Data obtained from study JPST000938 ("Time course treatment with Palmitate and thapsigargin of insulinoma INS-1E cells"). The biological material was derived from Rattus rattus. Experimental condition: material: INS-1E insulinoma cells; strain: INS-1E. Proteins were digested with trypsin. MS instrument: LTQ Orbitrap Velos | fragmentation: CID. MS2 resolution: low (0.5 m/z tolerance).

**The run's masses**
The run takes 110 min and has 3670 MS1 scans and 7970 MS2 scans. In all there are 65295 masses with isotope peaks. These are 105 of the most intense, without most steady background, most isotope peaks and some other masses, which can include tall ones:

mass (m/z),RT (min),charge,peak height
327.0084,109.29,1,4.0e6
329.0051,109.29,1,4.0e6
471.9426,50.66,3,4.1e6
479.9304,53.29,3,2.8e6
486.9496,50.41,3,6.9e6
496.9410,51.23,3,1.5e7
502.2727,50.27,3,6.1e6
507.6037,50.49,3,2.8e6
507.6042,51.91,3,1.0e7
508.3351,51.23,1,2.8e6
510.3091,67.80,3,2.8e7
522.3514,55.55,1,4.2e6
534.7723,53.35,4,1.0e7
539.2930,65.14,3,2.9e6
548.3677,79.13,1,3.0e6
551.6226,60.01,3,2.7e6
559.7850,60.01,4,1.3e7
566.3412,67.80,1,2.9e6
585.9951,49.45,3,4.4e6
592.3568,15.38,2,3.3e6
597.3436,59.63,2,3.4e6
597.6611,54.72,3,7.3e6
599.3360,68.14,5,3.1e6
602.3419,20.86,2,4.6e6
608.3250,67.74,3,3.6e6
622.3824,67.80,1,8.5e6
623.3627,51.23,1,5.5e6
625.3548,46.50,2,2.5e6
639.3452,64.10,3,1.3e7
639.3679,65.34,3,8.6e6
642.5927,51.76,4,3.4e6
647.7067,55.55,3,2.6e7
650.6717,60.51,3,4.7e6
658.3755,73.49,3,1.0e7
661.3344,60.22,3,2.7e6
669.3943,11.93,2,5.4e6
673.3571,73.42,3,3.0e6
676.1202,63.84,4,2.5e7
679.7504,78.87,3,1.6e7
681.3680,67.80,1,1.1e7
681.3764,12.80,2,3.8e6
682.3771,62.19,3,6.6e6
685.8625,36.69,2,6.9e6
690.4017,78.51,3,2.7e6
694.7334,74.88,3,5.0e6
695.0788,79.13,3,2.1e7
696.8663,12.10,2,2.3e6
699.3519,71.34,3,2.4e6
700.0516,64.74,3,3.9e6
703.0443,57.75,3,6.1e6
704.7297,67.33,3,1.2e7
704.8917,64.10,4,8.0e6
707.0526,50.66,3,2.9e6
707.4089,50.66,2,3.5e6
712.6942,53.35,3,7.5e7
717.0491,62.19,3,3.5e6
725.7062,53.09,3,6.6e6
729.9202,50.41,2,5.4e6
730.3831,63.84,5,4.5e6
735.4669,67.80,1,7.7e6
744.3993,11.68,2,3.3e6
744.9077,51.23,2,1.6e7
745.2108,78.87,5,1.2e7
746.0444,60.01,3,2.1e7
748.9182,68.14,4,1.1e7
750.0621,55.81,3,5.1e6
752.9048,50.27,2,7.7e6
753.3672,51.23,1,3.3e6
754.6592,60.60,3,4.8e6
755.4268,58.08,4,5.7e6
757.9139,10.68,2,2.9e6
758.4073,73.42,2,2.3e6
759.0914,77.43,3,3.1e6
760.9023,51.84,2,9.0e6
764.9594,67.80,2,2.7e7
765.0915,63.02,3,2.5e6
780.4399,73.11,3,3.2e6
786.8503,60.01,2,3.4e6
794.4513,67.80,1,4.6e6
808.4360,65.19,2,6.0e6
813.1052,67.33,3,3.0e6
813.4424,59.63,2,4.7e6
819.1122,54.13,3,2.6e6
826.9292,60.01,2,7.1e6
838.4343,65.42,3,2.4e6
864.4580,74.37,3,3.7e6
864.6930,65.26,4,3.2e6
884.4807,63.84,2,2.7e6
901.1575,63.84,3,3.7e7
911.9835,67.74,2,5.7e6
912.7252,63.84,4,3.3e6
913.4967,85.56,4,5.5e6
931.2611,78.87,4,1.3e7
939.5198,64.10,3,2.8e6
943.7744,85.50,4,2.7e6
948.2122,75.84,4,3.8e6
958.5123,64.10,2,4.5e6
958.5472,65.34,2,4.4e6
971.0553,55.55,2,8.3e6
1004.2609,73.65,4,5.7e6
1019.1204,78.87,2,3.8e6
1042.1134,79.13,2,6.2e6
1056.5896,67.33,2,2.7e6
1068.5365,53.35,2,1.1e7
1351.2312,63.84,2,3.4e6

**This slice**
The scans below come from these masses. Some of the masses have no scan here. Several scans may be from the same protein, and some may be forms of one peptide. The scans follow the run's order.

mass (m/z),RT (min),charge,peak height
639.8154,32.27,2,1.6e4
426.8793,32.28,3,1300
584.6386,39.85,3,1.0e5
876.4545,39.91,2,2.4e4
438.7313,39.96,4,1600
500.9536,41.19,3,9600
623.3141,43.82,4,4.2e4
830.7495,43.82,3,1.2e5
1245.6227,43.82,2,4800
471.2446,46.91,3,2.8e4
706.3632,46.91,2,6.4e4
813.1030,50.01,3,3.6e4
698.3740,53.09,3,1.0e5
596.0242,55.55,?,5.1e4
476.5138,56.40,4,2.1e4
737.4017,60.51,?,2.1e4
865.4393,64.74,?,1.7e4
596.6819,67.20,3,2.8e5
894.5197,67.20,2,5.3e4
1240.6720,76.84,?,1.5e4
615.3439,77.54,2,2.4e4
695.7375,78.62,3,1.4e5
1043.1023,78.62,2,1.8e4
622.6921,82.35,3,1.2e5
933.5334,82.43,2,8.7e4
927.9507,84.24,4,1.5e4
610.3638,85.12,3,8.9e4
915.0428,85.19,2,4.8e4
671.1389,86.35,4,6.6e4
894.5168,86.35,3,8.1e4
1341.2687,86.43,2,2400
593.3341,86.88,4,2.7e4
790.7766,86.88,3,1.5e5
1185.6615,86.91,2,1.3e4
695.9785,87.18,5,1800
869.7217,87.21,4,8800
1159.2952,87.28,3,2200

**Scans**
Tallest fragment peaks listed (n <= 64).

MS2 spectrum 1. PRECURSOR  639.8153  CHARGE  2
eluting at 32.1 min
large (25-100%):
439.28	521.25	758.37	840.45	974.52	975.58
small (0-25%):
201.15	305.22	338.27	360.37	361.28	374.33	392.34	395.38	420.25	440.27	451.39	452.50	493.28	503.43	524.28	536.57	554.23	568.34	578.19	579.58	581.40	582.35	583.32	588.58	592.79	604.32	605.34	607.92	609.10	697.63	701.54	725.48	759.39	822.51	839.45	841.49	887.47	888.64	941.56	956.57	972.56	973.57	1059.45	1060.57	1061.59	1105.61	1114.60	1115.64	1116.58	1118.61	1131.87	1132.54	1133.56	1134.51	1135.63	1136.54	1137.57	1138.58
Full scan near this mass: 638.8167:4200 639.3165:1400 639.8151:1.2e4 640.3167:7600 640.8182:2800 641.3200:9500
Peak identities:
m/z 338.27: y2
m/z 392.34: b1
m/z 439.28: y3
m/z 440.27: y3 isotope
m/z 493.28: a2
m/z 503.43: b2-H2O
m/z 521.25: b2
m/z 554.23: y4
m/z 725.48: b4
m/z 758.37: y6
m/z 759.39: y6 isotope
m/z 822.51: b5-H2O
m/z 840.45: b5
m/z 841.49: b5 isotope
m/z 887.47: y7
m/z 941.56: b6
Peptide matches:
- [iTRAQ8plex]-SEGFDTYR	near certain, 99%
From: Proliferating cell nuclear antigen (Pcna, P04961, Rattus norvegicus)

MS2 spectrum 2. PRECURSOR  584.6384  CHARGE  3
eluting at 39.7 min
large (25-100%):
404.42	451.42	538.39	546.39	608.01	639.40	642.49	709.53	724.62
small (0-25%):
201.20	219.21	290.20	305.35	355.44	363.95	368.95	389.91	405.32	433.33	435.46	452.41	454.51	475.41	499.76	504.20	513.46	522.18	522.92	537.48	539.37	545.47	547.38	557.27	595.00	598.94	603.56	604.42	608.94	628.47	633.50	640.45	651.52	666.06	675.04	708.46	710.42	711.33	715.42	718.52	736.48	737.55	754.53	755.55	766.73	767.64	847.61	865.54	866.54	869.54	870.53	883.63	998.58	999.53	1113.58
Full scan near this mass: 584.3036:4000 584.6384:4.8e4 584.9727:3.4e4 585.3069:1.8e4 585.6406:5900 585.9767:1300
Peak identities:
m/z 355.44: b4++
m/z 404.42: b1
m/z 405.32: b1 isotope
m/z 435.46: b5++
m/z 451.42: y1
m/z 452.41: y1 isotope
m/z 475.41: b2
m/z 499.76: b6++
m/z 513.46: y6-H2O++
m/z 522.18: y6++
m/z 538.39: y2
m/z 539.37: y2 isotope
m/z 546.39: b3
m/z 547.38: b3 isotope
m/z 557.27: b7++
m/z 595.00: y7-H2O++
m/z 598.94: b8-H2O++
m/z 608.01: b8++
m/z 639.40: y3 or y8++
m/z 642.49: b9-H2O++
m/z 651.52: b9++
m/z 675.04: y9++
m/z 709.53: b4
m/z 710.42: b4 isotope
m/z 736.48: y4-H2O
m/z 754.53: y4
m/z 755.55: y4 isotope
m/z 865.54: y5-H2O
m/z 869.54: b5
m/z 870.53: b5 isotope
m/z 883.63: y5
m/z 998.58: b6
m/z 999.53: b6 isotope
m/z 1113.58: b7
Peptide matches:
- [iTRAQ8plex]-VAAYC[Carbamidomethyl]EDTSK[iTRAQ8plex]	near certain, 99%
From: All-trans retinoic acid-induced differentiation factor (Atraid, A0ABK0LIT8, Rattus norvegicus)

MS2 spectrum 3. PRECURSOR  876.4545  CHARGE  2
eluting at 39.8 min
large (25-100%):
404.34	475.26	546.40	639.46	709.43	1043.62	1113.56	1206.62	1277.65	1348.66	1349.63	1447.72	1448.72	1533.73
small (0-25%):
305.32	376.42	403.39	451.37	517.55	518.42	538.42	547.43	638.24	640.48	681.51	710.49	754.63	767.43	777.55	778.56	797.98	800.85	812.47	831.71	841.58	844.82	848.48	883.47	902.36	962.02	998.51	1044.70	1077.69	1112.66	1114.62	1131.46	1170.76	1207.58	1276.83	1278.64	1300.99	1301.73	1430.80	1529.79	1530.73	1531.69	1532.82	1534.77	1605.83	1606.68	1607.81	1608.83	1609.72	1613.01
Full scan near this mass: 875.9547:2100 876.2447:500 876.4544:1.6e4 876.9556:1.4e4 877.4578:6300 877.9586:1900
Same neutral mass as scan 2, in a different charge state and at about the same time. Shared peaks include scan 2's b3, b4, b6, b7, y1, y2, y4 and y5.
Peak identities:
m/z 376.42: a1
m/z 404.34: b1
m/z 451.37: y1
m/z 475.26: b2
m/z 518.42: a3
m/z 538.42: y2
m/z 546.40: b3
m/z 547.43: b3 isotope
m/z 639.46: y3
m/z 640.48: y3 isotope
m/z 681.51: a4
m/z 709.43: b4
m/z 710.49: b4 isotope
m/z 754.63: y4
m/z 841.58: a5
m/z 883.47: y5
m/z 998.51: b6
m/z 1043.62: y6
m/z 1044.70: y6 isotope
m/z 1113.56: b7
m/z 1114.62: b7 isotope
m/z 1206.62: y7
m/z 1207.58: y7 isotope
m/z 1277.65: y8
m/z 1278.64: y8 isotope
m/z 1301.73: b9
m/z 1348.66: y9
m/z 1349.63: y9 isotope
Peptide matches:
- [iTRAQ8plex]-VAAYC[Carbamidomethyl]EDTSK[iTRAQ8plex]	near certain, 99%
From: All-trans retinoic acid-induced differentiation factor (Atraid, A0ABK0LIT8, Rattus norvegicus)

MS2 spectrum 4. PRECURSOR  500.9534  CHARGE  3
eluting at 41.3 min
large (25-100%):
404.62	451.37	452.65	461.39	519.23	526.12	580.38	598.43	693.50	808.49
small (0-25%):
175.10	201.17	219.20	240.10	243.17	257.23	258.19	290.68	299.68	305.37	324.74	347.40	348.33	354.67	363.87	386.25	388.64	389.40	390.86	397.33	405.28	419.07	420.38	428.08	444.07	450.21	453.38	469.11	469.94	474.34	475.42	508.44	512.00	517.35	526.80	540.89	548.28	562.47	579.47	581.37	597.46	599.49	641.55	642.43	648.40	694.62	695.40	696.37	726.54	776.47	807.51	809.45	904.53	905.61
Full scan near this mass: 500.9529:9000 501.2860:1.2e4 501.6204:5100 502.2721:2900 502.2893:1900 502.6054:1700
Peak identities:
m/z 347.40: y3++
m/z 348.33: b3++
m/z 404.62: b4++
m/z 420.38: b1
m/z 451.37: y1
m/z 452.65: b5-H2O++
m/z 461.39: b5++
m/z 526.12: b6++
m/z 548.28: b2
m/z 562.47: y2-H2O
m/z 580.38: y2
m/z 581.37: y2 isotope
m/z 693.50: y3
m/z 694.62: y3 isotope
m/z 695.40: b3
m/z 696.37: b3 isotope
m/z 808.49: b4
m/z 809.45: b4 isotope
m/z 904.53: b5-NH3
m/z 905.61: b5-NH3 isotope
Peptide matches:
- [iTRAQ8plex]-DQM[Oxidation]ILEK[iTRAQ8plex]	likely, 80%
- [iTRAQ8plex]-M[Oxidation]ELLDQK[iTRAQ8plex]	long shot, 15%

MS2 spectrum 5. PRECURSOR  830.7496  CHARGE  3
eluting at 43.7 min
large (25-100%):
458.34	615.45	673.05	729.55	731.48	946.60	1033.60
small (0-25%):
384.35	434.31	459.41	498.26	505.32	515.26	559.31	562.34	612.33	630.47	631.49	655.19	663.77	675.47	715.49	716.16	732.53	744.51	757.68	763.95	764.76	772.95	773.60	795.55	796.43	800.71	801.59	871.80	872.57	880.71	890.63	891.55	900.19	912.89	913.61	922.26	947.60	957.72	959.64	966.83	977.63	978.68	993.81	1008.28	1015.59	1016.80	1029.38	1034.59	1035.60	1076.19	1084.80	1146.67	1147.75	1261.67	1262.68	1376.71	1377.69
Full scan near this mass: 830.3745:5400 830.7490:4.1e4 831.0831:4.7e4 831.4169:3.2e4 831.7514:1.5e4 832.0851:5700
Peak identities:
m/z 434.31: b1
m/z 458.34: y4
m/z 459.41: y4 isotope
m/z 505.32: b2
m/z 559.31: y5
m/z 562.34: b3
m/z 612.33: y6-H2O
m/z 615.45: b9++
m/z 630.47: y6
m/z 673.05: b10++
m/z 675.47: b4
m/z 729.55: b11++
m/z 731.48: y7
m/z 732.53: y7 isotope
m/z 744.51: b5-H2O
m/z 757.68: y14++
m/z 763.95: b12-H2O++
m/z 772.95: b12++
m/z 880.71: b14++
m/z 890.63: b6
m/z 891.55: b6 isotope
m/z 946.60: y9
m/z 947.60: y9 isotope
m/z 957.72: b16-H2O++
m/z 959.64: b7-H2O
m/z 966.83: b16++
m/z 977.63: b7
m/z 978.68: b7 isotope
m/z 993.81: y19++
m/z 1008.28: b17-H2O++
m/z 1015.59: y10-H2O
m/z 1029.38: y20++
m/z 1033.60: y10
m/z 1034.59: y10 isotope
m/z 1146.67: y11
m/z 1147.75: y11 isotope
m/z 1261.67: y12
m/z 1262.68: y12 isotope
m/z 1376.71: y13
m/z 1377.69: y13 isotope
Peptide matches:
- [iTRAQ8plex]-EAGLSQSHDDLSNTTATPSVR	near certain, 99%
From: C2CD2-like (C2cd2l, F7EUW3, Rattus norvegicus)

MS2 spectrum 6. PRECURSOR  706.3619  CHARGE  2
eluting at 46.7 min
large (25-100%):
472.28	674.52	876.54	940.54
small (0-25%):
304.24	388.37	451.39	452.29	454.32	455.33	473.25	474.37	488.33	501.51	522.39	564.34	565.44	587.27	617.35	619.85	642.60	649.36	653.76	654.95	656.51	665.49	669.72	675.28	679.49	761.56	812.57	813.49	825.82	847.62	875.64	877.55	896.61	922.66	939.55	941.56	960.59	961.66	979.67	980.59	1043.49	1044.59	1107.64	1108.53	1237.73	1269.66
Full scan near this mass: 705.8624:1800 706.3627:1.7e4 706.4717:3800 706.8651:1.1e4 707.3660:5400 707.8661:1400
Peak identities:
m/z 304.24: y2
m/z 452.29: b1
m/z 455.33: y4-NH3
m/z 472.28: y4
m/z 473.25: y4 isotope
m/z 847.62: y7
m/z 940.54: b5
m/z 941.56: b5 isotope
m/z 960.59: y8
m/z 961.66: y8 isotope
Peptide matches:
- [iTRAQ8plex]-M[Oxidation]LM[Oxidation]LDPAER	near certain, 99%
From: Peripheral plasma membrane protein CASK (Cask, Q62915, Rattus norvegicus)

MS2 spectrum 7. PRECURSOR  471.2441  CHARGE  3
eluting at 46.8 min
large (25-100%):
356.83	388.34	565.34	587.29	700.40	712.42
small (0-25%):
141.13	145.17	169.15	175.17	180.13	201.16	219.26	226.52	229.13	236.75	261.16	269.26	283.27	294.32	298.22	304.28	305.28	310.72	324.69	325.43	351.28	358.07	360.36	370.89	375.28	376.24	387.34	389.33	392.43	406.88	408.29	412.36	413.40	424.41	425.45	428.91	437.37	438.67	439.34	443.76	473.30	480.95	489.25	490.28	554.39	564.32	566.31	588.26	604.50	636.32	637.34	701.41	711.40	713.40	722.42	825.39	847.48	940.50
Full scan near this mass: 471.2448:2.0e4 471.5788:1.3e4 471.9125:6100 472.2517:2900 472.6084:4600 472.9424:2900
Same neutral mass as scan 6, at another charge and at about the same time. Shared peaks include that scan's b5, y2 and y7.
Peak identities:
m/z 175.17: y1
m/z 236.75: y4++
m/z 283.27: b2++
m/z 294.32: y5++
m/z 304.28: y2
m/z 356.83: b3++
m/z 375.28: y3
m/z 413.40: b4++
m/z 424.41: y7++
m/z 480.95: y8++
m/z 565.34: b2
m/z 566.31: b2 isotope
m/z 587.29: y5
m/z 588.26: y5 isotope
m/z 700.40: y6
m/z 701.41: y6 isotope
m/z 712.42: b3
m/z 713.40: b3 isotope
m/z 825.39: b4
m/z 847.48: y7
m/z 940.50: b5
Peptide matches:
- [iTRAQ8plex]-M[Oxidation]LM[Oxidation]LDPAER	near certain, 99%
From: Peripheral plasma membrane protein CASK (Cask, Q62915, Rattus norvegicus)

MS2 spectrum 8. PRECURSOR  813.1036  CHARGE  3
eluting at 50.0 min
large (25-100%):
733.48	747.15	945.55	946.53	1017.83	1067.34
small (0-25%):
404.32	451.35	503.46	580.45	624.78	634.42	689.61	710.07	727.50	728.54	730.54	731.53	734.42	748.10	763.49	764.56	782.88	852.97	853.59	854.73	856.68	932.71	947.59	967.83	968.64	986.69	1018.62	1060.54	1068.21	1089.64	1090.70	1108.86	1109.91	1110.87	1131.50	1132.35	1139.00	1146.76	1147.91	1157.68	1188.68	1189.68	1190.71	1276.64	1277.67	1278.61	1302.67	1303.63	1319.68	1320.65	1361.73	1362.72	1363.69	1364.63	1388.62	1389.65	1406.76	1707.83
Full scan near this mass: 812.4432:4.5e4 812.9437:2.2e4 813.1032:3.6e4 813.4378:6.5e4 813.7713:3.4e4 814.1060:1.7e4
Peak identities:
m/z 404.32: b1
m/z 503.46: b2
m/z 634.42: y6
m/z 689.61: b11++
m/z 730.54: b4
m/z 731.53: b4 isotope
m/z 733.48: y7
m/z 734.42: y7 isotope
m/z 747.15: b12++
m/z 852.97: b14++
m/z 854.73: y17++
m/z 932.71: y18++
m/z 945.55: y9
m/z 946.53: y9 isotope
m/z 1017.83: y20++
m/z 1060.54: y10
m/z 1067.34: b19++
m/z 1132.35: b20++
m/z 1707.83: y17
Peptide matches:
- [iTRAQ8plex]-VVARPPPVGAEDPDVTASAER	near certain, 99%
From: Induced myeloid leukemia cell differentiation protein Mcl-1 homolog (Mcl1, Q9Z1P3, Rattus norvegicus)

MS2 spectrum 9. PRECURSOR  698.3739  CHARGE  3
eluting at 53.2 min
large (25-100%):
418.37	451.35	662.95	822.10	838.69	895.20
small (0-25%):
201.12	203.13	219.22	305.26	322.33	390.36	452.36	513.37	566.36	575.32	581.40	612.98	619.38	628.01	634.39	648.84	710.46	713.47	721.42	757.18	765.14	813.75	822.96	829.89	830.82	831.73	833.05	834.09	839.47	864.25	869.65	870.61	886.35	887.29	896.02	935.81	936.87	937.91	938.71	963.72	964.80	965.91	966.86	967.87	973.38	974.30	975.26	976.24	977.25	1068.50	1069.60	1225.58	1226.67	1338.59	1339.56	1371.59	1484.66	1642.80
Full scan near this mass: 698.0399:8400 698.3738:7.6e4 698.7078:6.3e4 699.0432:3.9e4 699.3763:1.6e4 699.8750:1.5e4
Peak identities:
m/z 390.36: a1
m/z 418.37: b1
m/z 451.35: y1
m/z 452.36: y1 isotope
m/z 513.37: y6++
m/z 566.36: y2
m/z 581.40: b2
m/z 612.98: b7++
m/z 628.01: y8++
m/z 710.46: b3
m/z 713.47: y3
m/z 757.18: y10++
m/z 822.10: b11++
m/z 838.69: y11++
m/z 869.65: y5
m/z 870.61: y5 isotope
m/z 1068.50: b6
m/z 1069.60: b6 isotope
m/z 1642.80: b11
Peptide matches:
- [iTRAQ8plex]-IYEENDRGVFDK[iTRAQ8plex]	near certain, 99%
From: Secretogranin-3 (Scg3, P47868, Rattus norvegicus)

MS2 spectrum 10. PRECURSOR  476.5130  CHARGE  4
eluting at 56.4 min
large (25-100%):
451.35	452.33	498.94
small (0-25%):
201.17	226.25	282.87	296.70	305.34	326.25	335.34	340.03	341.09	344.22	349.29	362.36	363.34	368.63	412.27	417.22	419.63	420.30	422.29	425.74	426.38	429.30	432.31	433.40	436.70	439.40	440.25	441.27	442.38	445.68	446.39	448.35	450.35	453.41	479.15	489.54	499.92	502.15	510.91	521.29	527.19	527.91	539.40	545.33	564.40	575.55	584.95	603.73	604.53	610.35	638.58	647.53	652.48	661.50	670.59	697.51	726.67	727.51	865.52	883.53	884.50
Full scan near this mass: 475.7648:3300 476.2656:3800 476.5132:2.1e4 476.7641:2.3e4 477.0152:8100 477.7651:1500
Peak identities:
m/z 442.38: b6++
m/z 451.35: y1
m/z 498.94: b7++
m/z 510.91: y7++
m/z 521.29: b2-H2O
m/z 539.40: b2
m/z 564.40: y2
m/z 610.35: b3
m/z 647.53: y10++
m/z 661.50: b11-H2O++ or y3-NH3
m/z 670.59: b11++
m/z 883.53: b6
m/z 884.50: b6 isotope
Peptide matches:
- [iTRAQ8plex]-FSASGELGN[Deamidated]GNIK[iTRAQ8plex]	likely, 80%
- [iTRAQ8plex]-FSASGELGNGN[Deamidated]IK[iTRAQ8plex]	long shot, 15%
From: Proliferating cell nuclear antigen (Pcna, P04961, Rattus norvegicus)

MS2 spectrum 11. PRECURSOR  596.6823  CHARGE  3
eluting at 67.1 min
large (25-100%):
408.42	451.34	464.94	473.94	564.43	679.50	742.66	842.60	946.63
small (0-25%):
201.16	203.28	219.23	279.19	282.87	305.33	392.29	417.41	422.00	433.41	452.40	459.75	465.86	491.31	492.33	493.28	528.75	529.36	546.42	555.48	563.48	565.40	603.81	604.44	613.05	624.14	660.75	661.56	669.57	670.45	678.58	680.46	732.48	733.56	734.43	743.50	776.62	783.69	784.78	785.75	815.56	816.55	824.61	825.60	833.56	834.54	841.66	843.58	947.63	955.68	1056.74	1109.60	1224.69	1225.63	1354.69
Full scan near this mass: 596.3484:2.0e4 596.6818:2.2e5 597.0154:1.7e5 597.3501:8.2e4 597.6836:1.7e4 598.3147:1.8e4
Peak identities:
m/z 282.87: y2++
m/z 408.42: b5-H2O++
m/z 417.41: b5++
m/z 422.00: y4++
m/z 433.41: y1-H2O
m/z 451.34: y1
m/z 452.40: y1 isotope
m/z 464.94: b6-H2O++
m/z 473.94: b6++
m/z 491.31: b2
m/z 492.33: b2 isotope
m/z 528.75: y6++
m/z 555.48: b7++
m/z 564.43: y2
m/z 565.40: y2 isotope
m/z 603.81: b8-H2O++
m/z 604.44: b3
m/z 613.05: b8++
m/z 669.57: b9++
m/z 679.50: y3
m/z 680.46: y3 isotope
m/z 732.48: b4
m/z 733.56: b4 isotope
m/z 815.56: b5-H2O
m/z 816.55: b5-H2O isotope
m/z 824.61: y4-H2O
m/z 825.60: y4-H2O isotope
m/z 833.56: b5
m/z 834.54: b5 isotope
m/z 842.60: y4
m/z 843.58: y4 isotope
m/z 946.63: b6
m/z 947.63: b6 isotope
m/z 955.68: y5
m/z 1056.74: y6
m/z 1109.60: b7
m/z 1224.69: b8
m/z 1225.63: b8 isotope
Peptide matches:
- [iTRAQ8plex]-GEIQTLYDLK[iTRAQ8plex]	near certain, 99%
From: Follistatin-like 4 (Fstl4, A0A8I5ZYD0, Rattus norvegicus)

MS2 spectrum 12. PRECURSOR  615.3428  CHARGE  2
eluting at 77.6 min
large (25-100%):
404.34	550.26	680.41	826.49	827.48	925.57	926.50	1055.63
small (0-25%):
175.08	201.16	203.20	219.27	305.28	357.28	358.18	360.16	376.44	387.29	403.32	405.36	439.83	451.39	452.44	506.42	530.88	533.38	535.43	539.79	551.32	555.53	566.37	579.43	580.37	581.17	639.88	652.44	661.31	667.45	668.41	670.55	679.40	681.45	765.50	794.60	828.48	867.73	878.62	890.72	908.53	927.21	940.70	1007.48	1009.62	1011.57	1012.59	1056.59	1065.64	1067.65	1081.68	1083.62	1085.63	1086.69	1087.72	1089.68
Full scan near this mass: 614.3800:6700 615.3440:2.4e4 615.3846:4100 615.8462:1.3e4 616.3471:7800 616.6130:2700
Peak identities:
m/z 175.08: y1
m/z 376.44: a1
m/z 403.32: y3
m/z 404.34: b1
m/z 405.36: b1 isotope
m/z 550.26: y4
m/z 652.44: a3
m/z 661.31: y5-H2O
m/z 679.40: y5
m/z 680.41: b3
m/z 681.45: b3 isotope
m/z 826.49: y6
m/z 940.70: b5
m/z 1055.63: b6
m/z 1056.59: b6 isotope
Peptide matches:
- [iTRAQ8plex]-VFEFIDR	very likely, 95%
From: ABC-type oligopeptide transporter ABCB9 (Abcb9, Q9QYJ4, Rattus norvegicus)

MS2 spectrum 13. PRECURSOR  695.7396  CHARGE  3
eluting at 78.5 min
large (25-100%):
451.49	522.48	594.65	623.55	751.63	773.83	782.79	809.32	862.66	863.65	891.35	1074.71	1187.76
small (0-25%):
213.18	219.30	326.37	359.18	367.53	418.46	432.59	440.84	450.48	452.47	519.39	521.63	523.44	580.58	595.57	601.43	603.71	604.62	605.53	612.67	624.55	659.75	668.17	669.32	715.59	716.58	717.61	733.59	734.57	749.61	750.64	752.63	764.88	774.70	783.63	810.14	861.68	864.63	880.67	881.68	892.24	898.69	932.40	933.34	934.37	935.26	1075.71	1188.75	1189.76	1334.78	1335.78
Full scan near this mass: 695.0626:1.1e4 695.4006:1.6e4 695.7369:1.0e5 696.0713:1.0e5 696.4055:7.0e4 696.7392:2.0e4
Peak identities:
m/z 418.46: b1
m/z 451.49: y1
m/z 452.47: y1 isotope
m/z 519.39: b2
m/z 522.48: y2
m/z 523.44: y2 isotope
m/z 594.65: b8++
m/z 603.71: y8-H2O++
m/z 605.53: y3-H2O
m/z 612.67: y8++
m/z 623.55: y3
m/z 624.55: y3 isotope
m/z 668.17: b9++
m/z 733.59: y10++ or y4-H2O
m/z 749.61: b4
m/z 750.64: b4 isotope
m/z 751.63: y4
m/z 752.63: y4 isotope
m/z 773.83: b11-H2O++
m/z 782.79: b11++
m/z 809.32: b12-H2O++
m/z 862.66: b5
m/z 863.65: b5 isotope
m/z 880.67: y5-H2O
m/z 898.69: y5
m/z 1074.71: b7
m/z 1075.71: b7 isotope
m/z 1187.76: b8
m/z 1188.75: b8 isotope
m/z 1334.78: b9
m/z 1335.78: b9 isotope
Peptide matches:
- [iTRAQ8plex]-LTTELPDLFQTAK[iTRAQ8plex]	near certain, 99%
From: Tight junction protein 2 (Tjp2, A0ABK0LFN1, Rattus norvegicus)

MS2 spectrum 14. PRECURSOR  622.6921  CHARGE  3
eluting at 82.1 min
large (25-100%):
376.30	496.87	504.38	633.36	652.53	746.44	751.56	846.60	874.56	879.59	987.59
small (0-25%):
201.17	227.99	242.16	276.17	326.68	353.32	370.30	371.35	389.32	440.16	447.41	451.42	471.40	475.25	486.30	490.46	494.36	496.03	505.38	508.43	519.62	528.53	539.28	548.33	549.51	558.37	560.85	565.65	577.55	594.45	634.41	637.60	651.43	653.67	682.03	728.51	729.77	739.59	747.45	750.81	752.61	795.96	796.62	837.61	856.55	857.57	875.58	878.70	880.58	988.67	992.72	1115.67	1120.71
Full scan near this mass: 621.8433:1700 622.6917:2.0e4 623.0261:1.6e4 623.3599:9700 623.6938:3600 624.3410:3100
Peak identities:
m/z 276.17: y2
m/z 376.30: b1
m/z 389.32: y3
m/z 486.30: y4-H2O
m/z 494.36: y8++
m/z 496.87: b6++
m/z 504.38: y4
m/z 505.38: y4 isotope
m/z 539.28: b2
m/z 549.51: y9-H2O++
m/z 558.37: y9++
m/z 560.85: b7++
m/z 633.36: y5
m/z 652.53: b3
m/z 653.67: b3 isotope
m/z 682.03: b9++
m/z 739.59: b10++
m/z 746.44: y6
m/z 747.45: y6 isotope
m/z 751.56: b4
m/z 752.61: b4 isotope
m/z 795.96: b11++
m/z 837.61: b12-H2O++
m/z 846.60: b12++
m/z 856.55: y7-H2O
m/z 874.56: y7
m/z 875.58: y7 isotope
m/z 879.59: b5
m/z 880.58: b5 isotope
m/z 987.59: y8
m/z 988.67: y8 isotope
m/z 992.72: b6
m/z 1115.67: y9
m/z 1120.71: b7
Peptide matches:
- [iTRAQ8plex]-AYIVQLQIEDLTR	near certain, 99%
From: Splicing factor 1 (Sf1, F1LM37, Rattus norvegicus)

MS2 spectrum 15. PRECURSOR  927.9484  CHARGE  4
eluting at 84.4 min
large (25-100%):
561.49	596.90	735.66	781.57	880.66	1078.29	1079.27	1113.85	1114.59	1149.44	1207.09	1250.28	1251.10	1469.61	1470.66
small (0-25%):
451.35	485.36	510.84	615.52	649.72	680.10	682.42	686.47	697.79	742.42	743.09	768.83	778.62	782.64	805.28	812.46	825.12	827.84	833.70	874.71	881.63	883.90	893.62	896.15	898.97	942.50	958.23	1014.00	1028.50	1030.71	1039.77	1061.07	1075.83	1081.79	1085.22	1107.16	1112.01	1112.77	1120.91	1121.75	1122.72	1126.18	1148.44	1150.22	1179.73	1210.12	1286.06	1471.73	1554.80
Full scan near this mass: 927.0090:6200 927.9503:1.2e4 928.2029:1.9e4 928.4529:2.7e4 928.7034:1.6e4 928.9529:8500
Peak identities:
m/z 485.36: y3
m/z 682.42: b3
m/z 735.66: y12++
m/z 781.57: b4
m/z 782.64: b4 isotope
m/z 880.66: b5
m/z 881.63: b5 isotope
m/z 1028.50: b17++
m/z 1078.29: y18++
m/z 1085.22: b18++
m/z 1113.85: y19++
m/z 1120.91: b19++
m/z 1149.44: y20++
m/z 1250.28: y22++
m/z 1251.10: b21++
m/z 1469.61: y12
m/z 1470.66: y12 isotope
m/z 1554.80: b13
Peptide matches:
- [iTRAQ8plex]-YTIVVSATASDAAPLQYLAPYSGC[Carbamidomethyl]SM[Oxidation]GEYFR	very likely, 90%
From: ATP synthase F(1) complex subunit alpha, mitochondrial (Atp5f1a, P15999, Rattus norvegicus)

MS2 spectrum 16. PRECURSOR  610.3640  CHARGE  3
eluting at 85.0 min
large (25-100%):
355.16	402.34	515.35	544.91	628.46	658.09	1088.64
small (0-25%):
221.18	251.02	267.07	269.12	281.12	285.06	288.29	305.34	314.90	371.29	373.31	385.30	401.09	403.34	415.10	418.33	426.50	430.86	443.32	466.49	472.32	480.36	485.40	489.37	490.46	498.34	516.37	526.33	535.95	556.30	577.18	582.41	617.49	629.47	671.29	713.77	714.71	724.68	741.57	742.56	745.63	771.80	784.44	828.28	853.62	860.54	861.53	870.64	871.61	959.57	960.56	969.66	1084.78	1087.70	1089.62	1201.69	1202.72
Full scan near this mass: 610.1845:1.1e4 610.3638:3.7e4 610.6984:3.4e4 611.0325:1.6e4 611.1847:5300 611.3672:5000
Peak identities:
m/z 288.29: y2
m/z 314.90: y5++
m/z 371.29: y6++
m/z 385.30: y3-NH3
m/z 402.34: y3
m/z 403.34: y3 isotope
m/z 418.33: b1
m/z 430.86: b5++
m/z 480.36: b6++
m/z 489.37: b2
m/z 490.46: b2 isotope
m/z 498.34: y4-NH3
m/z 515.35: y4
m/z 516.37: y4 isotope
m/z 535.95: b7-H2O++
m/z 544.91: b7++
m/z 617.49: b3
m/z 628.46: y5
m/z 629.47: y5 isotope
m/z 658.09: b9++
m/z 714.71: b10++
m/z 741.57: y6
m/z 742.56: y6 isotope
m/z 745.63: b4
m/z 828.28: b12++
m/z 860.54: b5
m/z 861.53: b5 isotope
m/z 870.64: y7
m/z 871.61: y7 isotope
m/z 959.57: b6
m/z 960.56: b6 isotope
m/z 969.66: y8
m/z 1084.78: y9
m/z 1088.64: b7
m/z 1089.62: b7 isotope
m/z 1201.69: b8
m/z 1202.72: b8 isotope
Peptide matches:
- [iTRAQ8plex]-LAQQDVEILLNLR	near certain, 99%
From: RAD50-interacting protein 1 (Rint1, A0A8I5ZVY6, Rattus norvegicus)

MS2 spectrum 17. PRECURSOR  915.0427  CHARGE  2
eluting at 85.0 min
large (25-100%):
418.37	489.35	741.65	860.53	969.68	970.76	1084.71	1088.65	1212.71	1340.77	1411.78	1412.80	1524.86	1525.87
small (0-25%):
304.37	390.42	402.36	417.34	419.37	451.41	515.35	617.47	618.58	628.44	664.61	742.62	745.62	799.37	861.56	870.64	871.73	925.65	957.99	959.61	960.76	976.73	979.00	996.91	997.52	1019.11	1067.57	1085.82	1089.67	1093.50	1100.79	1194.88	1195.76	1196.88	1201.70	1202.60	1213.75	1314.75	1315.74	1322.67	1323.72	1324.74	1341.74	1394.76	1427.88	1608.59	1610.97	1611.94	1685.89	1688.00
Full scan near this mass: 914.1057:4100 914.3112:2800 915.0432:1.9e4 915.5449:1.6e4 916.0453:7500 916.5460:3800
The same neutral mass as scan 16, at another charge and at about the same time. Shared peaks include scan 16's b8, y3, y4, y5, y6, y7, y8 and y9.
Peak identities:
m/z 390.42: a1
m/z 402.36: y3
m/z 418.37: b1
m/z 419.37: b1 isotope
m/z 489.35: b2
m/z 515.35: y4
m/z 617.47: b3
m/z 618.58: b3 isotope
m/z 628.44: y5
m/z 741.65: y6
m/z 742.62: y6 isotope
m/z 745.62: b4
m/z 860.53: b5
m/z 861.56: b5 isotope
m/z 870.64: y7
m/z 871.73: y7 isotope
m/z 959.61: b6
m/z 960.76: b6 isotope
m/z 969.68: y8
m/z 970.76: y8 isotope
m/z 1084.71: y9
m/z 1085.82: y9 isotope
m/z 1088.65: b7
m/z 1089.67: b7 isotope
m/z 1194.88: y10-H2O
m/z 1195.76: y10-NH3
m/z 1196.88: y10-NH3 isotope
m/z 1201.70: b8
m/z 1202.60: b8 isotope
m/z 1212.71: y10
m/z 1213.75: y10 isotope
m/z 1314.75: b9
m/z 1315.74: b9 isotope
m/z 1323.72: y11-NH3
m/z 1324.74: y11-NH3 isotope
m/z 1340.77: y11
m/z 1341.74: y11 isotope
m/z 1394.76: y12-NH3
m/z 1411.78: y12
m/z 1412.80: y12 isotope
m/z 1427.88: b10
Peptide matches:
- [iTRAQ8plex]-LAQQDVEILLNLR	near certain, 99%
From: RAD50-interacting protein 1 (Rint1, A0A8I5ZVY6, Rattus norvegicus)

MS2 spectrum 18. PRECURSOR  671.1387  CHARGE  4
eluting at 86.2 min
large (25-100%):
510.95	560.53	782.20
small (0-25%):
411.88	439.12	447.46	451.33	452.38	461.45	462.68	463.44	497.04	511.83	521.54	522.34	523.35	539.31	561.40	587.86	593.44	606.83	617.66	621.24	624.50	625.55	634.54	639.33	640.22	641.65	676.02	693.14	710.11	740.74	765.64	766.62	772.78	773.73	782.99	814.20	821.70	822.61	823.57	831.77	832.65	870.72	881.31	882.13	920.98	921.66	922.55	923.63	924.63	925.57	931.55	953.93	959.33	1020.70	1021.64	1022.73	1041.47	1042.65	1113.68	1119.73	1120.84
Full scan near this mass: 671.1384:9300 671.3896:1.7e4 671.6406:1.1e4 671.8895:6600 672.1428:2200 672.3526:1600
Peak identities:
m/z 451.33: y1
m/z 452.38: y1 isotope
m/z 461.45: b6++
m/z 510.95: b7++
m/z 522.34: y2
m/z 523.35: y2 isotope
m/z 560.53: b8++
m/z 593.44: y3
m/z 765.64: b4
m/z 766.62: b4 isotope
m/z 782.20: y12++
m/z 822.61: b5 or y13-H2O++
m/z 831.77: y13++
m/z 881.31: y14++
m/z 921.66: b6
m/z 922.55: b6 isotope
m/z 924.63: y6
m/z 925.57: y6 isotope
m/z 959.33: y16++
m/z 1119.73: b8
m/z 1120.84: b8 isotope
Peptide matches:
- [iTRAQ8plex]-SFLIGVVVPDPESLPSFAAK[iTRAQ8plex]	near certain, 99%
From: Long-chain-fatty-acid--CoA ligase 5 (Acsl5, O88813, Rattus norvegicus)

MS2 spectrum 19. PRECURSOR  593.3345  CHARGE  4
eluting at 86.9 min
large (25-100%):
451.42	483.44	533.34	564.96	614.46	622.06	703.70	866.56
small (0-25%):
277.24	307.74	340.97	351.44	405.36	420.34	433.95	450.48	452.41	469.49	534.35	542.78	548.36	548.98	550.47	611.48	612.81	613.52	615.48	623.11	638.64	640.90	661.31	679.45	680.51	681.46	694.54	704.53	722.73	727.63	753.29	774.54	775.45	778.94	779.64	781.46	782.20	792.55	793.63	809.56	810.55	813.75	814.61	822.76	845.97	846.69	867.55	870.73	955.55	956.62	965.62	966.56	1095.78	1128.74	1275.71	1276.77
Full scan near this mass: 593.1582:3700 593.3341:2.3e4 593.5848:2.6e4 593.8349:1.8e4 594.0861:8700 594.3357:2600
Peak identities:
m/z 307.74: y2++
m/z 405.36: b4++
m/z 420.34: b1
m/z 433.95: b5++
m/z 451.42: y1
m/z 452.41: y1 isotope
m/z 483.44: b6++
m/z 533.34: b2
m/z 534.35: b2 isotope
m/z 548.36: y7++
m/z 564.96: b7++
m/z 614.46: y2
m/z 615.48: y2 isotope
m/z 622.06: y8++
m/z 638.64: b8++
m/z 680.51: b3
m/z 681.46: b3 isotope
m/z 694.54: y9-H2O++
m/z 703.70: y9++
m/z 727.63: y3
m/z 753.29: y10++
m/z 778.94: b11++
m/z 781.46: y11++ or a4
m/z 792.55: b4-NH3
m/z 793.63: b4-NH3 isotope
m/z 809.56: b4
m/z 810.55: b4 isotope
m/z 813.75: b12-H2O++
m/z 814.61: y4
m/z 822.76: b12++
m/z 845.97: y12++
m/z 866.56: b5
m/z 867.55: b5 isotope
m/z 965.62: b6
m/z 966.56: b6 isotope
m/z 1095.78: y7
m/z 1128.74: b7
m/z 1275.71: b8
m/z 1276.77: b8 isotope
Peptide matches:
- [iTRAQ8plex]-DIFEGVYFPAISLYK[iTRAQ8plex]	near certain, 99%
From: ASH2 like histone lysine methyltransferase complex subunit (Ash2l, A0A0G2JT90, Rattus norvegicus)

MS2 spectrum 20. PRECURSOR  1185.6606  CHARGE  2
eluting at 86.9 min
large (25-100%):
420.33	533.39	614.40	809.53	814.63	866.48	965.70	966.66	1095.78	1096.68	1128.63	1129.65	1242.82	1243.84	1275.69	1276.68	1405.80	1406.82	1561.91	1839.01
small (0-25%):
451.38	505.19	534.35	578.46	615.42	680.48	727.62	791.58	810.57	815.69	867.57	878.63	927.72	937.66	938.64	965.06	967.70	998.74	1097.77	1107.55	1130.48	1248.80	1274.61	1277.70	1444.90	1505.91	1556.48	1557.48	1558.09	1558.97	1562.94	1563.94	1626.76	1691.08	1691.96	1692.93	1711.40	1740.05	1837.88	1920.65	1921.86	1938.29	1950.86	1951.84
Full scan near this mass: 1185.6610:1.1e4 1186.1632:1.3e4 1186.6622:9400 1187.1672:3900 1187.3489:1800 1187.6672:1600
The same neutral mass as scan 19, in a different charge state and at about the same time. The peaks in common include that scan's b6, b7, b8, y1, y2, y3, y4 and y7.
Peak identities:
m/z 420.33: b1
m/z 451.38: y1
m/z 505.19: a2
m/z 533.39: b2
m/z 534.35: b2 isotope
m/z 614.40: y2
m/z 615.42: y2 isotope
m/z 680.48: b3
m/z 727.62: y3
m/z 791.58: b4-H2O
m/z 809.53: b4
m/z 810.57: b4 isotope
m/z 814.63: y4
m/z 815.69: y4 isotope
m/z 866.48: b5
m/z 867.57: b5 isotope
m/z 927.72: y5
m/z 937.66: a6
m/z 965.70: b6
m/z 966.66: b6 isotope
m/z 998.74: y6
m/z 1095.78: y7
m/z 1096.68: y7 isotope
m/z 1128.63: b7
m/z 1129.65: b7 isotope
m/z 1242.82: y8
m/z 1243.84: y8 isotope
m/z 1275.69: b8
m/z 1276.68: b8 isotope
m/z 1405.80: y9
m/z 1561.91: y11
m/z 1562.94: y11 isotope
m/z 1691.08: y12
Peptide matches:
- [iTRAQ8plex]-DIFEGVYFPAISLYK[iTRAQ8plex]	near certain, 99%
From: ASH2 like histone lysine methyltransferase complex subunit (Ash2l, A0A0G2JT90, Rattus norvegicus)

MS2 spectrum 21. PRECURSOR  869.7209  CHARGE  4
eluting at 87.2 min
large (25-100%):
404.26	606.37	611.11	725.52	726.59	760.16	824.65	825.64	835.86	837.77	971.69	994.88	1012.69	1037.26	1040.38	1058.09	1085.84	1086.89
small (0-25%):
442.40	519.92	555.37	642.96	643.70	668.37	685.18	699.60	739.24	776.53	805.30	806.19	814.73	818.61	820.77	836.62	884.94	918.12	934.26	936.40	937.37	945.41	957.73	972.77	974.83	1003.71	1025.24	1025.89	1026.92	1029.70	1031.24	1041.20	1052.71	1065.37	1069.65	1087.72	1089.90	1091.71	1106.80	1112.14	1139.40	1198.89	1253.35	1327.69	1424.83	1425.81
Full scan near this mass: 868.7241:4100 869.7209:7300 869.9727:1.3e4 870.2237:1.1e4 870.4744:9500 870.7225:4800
Peak identities:
m/z 404.26: b1
m/z 442.40: y4
m/z 519.92: b4++
m/z 555.37: y5
m/z 606.37: b3
m/z 642.96: b6++
m/z 668.37: y6
m/z 699.60: b7++
m/z 725.52: y7
m/z 726.59: y7 isotope
m/z 824.65: y8
m/z 825.64: y8 isotope
m/z 957.73: y22+++
m/z 971.69: y9
m/z 972.77: y9 isotope
m/z 1025.24: y24+++
m/z 1026.92: b12++
m/z 1040.38: y18++
m/z 1085.84: y10
m/z 1086.89: y10 isotope
m/z 1198.89: y11
m/z 1253.35: b16++
m/z 1327.69: y12
m/z 1424.83: y13
m/z 1425.81: y13 isotope
Peptide matches:
- [iTRAQ8plex]-VSDK[iTRAQ8plex]VM[Oxidation]IPQDEYPEINFVGLLIGPR + a sodium ion in place of a proton (+21.982 Da) (site open)	very likely, 90%
From: Splicing factor 1 (Sf1, F1LM37, Rattus norvegicus)

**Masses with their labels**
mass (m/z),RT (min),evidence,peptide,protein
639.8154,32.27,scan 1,[iTRAQ8plex]-SEGFDTYR,Pcna
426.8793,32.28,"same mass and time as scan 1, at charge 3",[iTRAQ8plex]-SEGFDTYR,Pcna
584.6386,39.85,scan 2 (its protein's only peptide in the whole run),[iTRAQ8plex]-VAAYC[Carbamidomethyl]EDTSK[iTRAQ8plex],Atraid (rests on one peptide)
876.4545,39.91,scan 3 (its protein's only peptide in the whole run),[iTRAQ8plex]-VAAYC[Carbamidomethyl]EDTSK[iTRAQ8plex],Atraid (rests on one peptide)
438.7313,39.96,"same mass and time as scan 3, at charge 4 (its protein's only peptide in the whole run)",[iTRAQ8plex]-VAAYC[Carbamidomethyl]EDTSK[iTRAQ8plex],Atraid (rests on one peptide)
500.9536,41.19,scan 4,[iTRAQ8plex]-DQM[Oxidation]ILEK[iTRAQ8plex] (uncertain),-
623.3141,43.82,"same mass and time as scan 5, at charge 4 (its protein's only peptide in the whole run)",[iTRAQ8plex]-EAGLSQSHDDLSNTTATPSVR,C2cd2l (rests on one peptide)
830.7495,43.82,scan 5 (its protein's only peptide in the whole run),[iTRAQ8plex]-EAGLSQSHDDLSNTTATPSVR,C2cd2l (rests on one peptide)
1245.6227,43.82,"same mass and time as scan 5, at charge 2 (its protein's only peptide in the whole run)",[iTRAQ8plex]-EAGLSQSHDDLSNTTATPSVR,C2cd2l (rests on one peptide)
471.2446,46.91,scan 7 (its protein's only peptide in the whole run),[iTRAQ8plex]-M[Oxidation]LM[Oxidation]LDPAER,Cask (rests on one peptide)
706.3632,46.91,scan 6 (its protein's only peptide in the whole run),[iTRAQ8plex]-M[Oxidation]LM[Oxidation]LDPAER,Cask (rests on one peptide)
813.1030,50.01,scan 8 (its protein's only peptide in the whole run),[iTRAQ8plex]-VVARPPPVGAEDPDVTASAER,Mcl1 (rests on one peptide)
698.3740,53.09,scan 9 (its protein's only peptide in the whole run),[iTRAQ8plex]-IYEENDRGVFDK[iTRAQ8plex],Scg3 (rests on one peptide)
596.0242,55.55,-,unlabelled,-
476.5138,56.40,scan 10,[iTRAQ8plex]-FSASGELGN[Deamidated]GNIK[iTRAQ8plex] (site uncertain),Pcna
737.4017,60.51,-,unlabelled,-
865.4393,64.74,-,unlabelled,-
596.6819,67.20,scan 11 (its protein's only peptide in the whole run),[iTRAQ8plex]-GEIQTLYDLK[iTRAQ8plex],Fstl4 (rests on one peptide)
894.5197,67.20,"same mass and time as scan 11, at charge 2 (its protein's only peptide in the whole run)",[iTRAQ8plex]-GEIQTLYDLK[iTRAQ8plex],Fstl4 (rests on one peptide)
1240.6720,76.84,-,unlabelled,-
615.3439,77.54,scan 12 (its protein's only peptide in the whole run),[iTRAQ8plex]-VFEFIDR,Abcb9 (rests on one peptide)
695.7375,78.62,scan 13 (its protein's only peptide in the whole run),[iTRAQ8plex]-LTTELPDLFQTAK[iTRAQ8plex],Tjp2 (rests on one peptide)
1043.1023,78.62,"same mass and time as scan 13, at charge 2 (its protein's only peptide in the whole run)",[iTRAQ8plex]-LTTELPDLFQTAK[iTRAQ8plex],Tjp2 (rests on one peptide)
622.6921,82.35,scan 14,[iTRAQ8plex]-AYIVQLQIEDLTR,Sf1
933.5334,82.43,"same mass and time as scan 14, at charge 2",[iTRAQ8plex]-AYIVQLQIEDLTR,Sf1
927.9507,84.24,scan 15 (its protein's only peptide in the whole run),[iTRAQ8plex]-YTIVVSATASDAAPLQYLAPYSGC[Carbamidomethyl]SM[Oxidation]GEYFR,Atp5f1a (rests on one peptide)
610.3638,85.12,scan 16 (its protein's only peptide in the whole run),[iTRAQ8plex]-LAQQDVEILLNLR,Rint1 (rests on one peptide)
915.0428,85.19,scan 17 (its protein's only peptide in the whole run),[iTRAQ8plex]-LAQQDVEILLNLR,Rint1 (rests on one peptide)
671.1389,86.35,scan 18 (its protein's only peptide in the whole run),[iTRAQ8plex]-SFLIGVVVPDPESLPSFAAK[iTRAQ8plex],Acsl5 (rests on one peptide)
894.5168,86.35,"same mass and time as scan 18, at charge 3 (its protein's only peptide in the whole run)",[iTRAQ8plex]-SFLIGVVVPDPESLPSFAAK[iTRAQ8plex],Acsl5 (rests on one peptide)
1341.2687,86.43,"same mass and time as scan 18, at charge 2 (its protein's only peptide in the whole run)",[iTRAQ8plex]-SFLIGVVVPDPESLPSFAAK[iTRAQ8plex],Acsl5 (rests on one peptide)
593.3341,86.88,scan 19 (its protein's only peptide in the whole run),[iTRAQ8plex]-DIFEGVYFPAISLYK[iTRAQ8plex],Ash2l (rests on one peptide)
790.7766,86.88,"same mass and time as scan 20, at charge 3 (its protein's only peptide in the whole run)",[iTRAQ8plex]-DIFEGVYFPAISLYK[iTRAQ8plex],Ash2l (rests on one peptide)
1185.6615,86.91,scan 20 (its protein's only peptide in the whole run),[iTRAQ8plex]-DIFEGVYFPAISLYK[iTRAQ8plex],Ash2l (rests on one peptide)
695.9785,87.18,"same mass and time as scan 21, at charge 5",[iTRAQ8plex]-VSDK[iTRAQ8plex]VM[Oxidation]IPQDEYPEINFVGLLIGPR with a sodium ion in place of a proton (+21.982 Da) (unlocalised),Sf1
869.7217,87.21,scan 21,"[iTRAQ8plex]-VSDK[iTRAQ8plex]VM[Oxidation]IPQDEYPEINFVGLLIGPR and a sodium ion in place of a proton (+21.982 Da), position not fixed by the fragments",Sf1
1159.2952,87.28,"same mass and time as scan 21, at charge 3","[iTRAQ8plex]-VSDK[iTRAQ8plex]VM[Oxidation]IPQDEYPEINFVGLLIGPR plus a sodium ion in place of a proton (+21.982 Da), site not determined",Sf1

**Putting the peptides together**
- Scans 1 and 10: 2 peptides of Proliferating cell nuclear antigen (Pcna, P04961, Rattus norvegicus). These scans cover residues 54-61 and 169-181 of its 261 residues.
- Scans 14 and 21: 2 peptides of Splicing factor 1 (Sf1, F1LM37, Rattus norvegicus). These scans cover residues 53-65 and 138-162 of its 641 residues.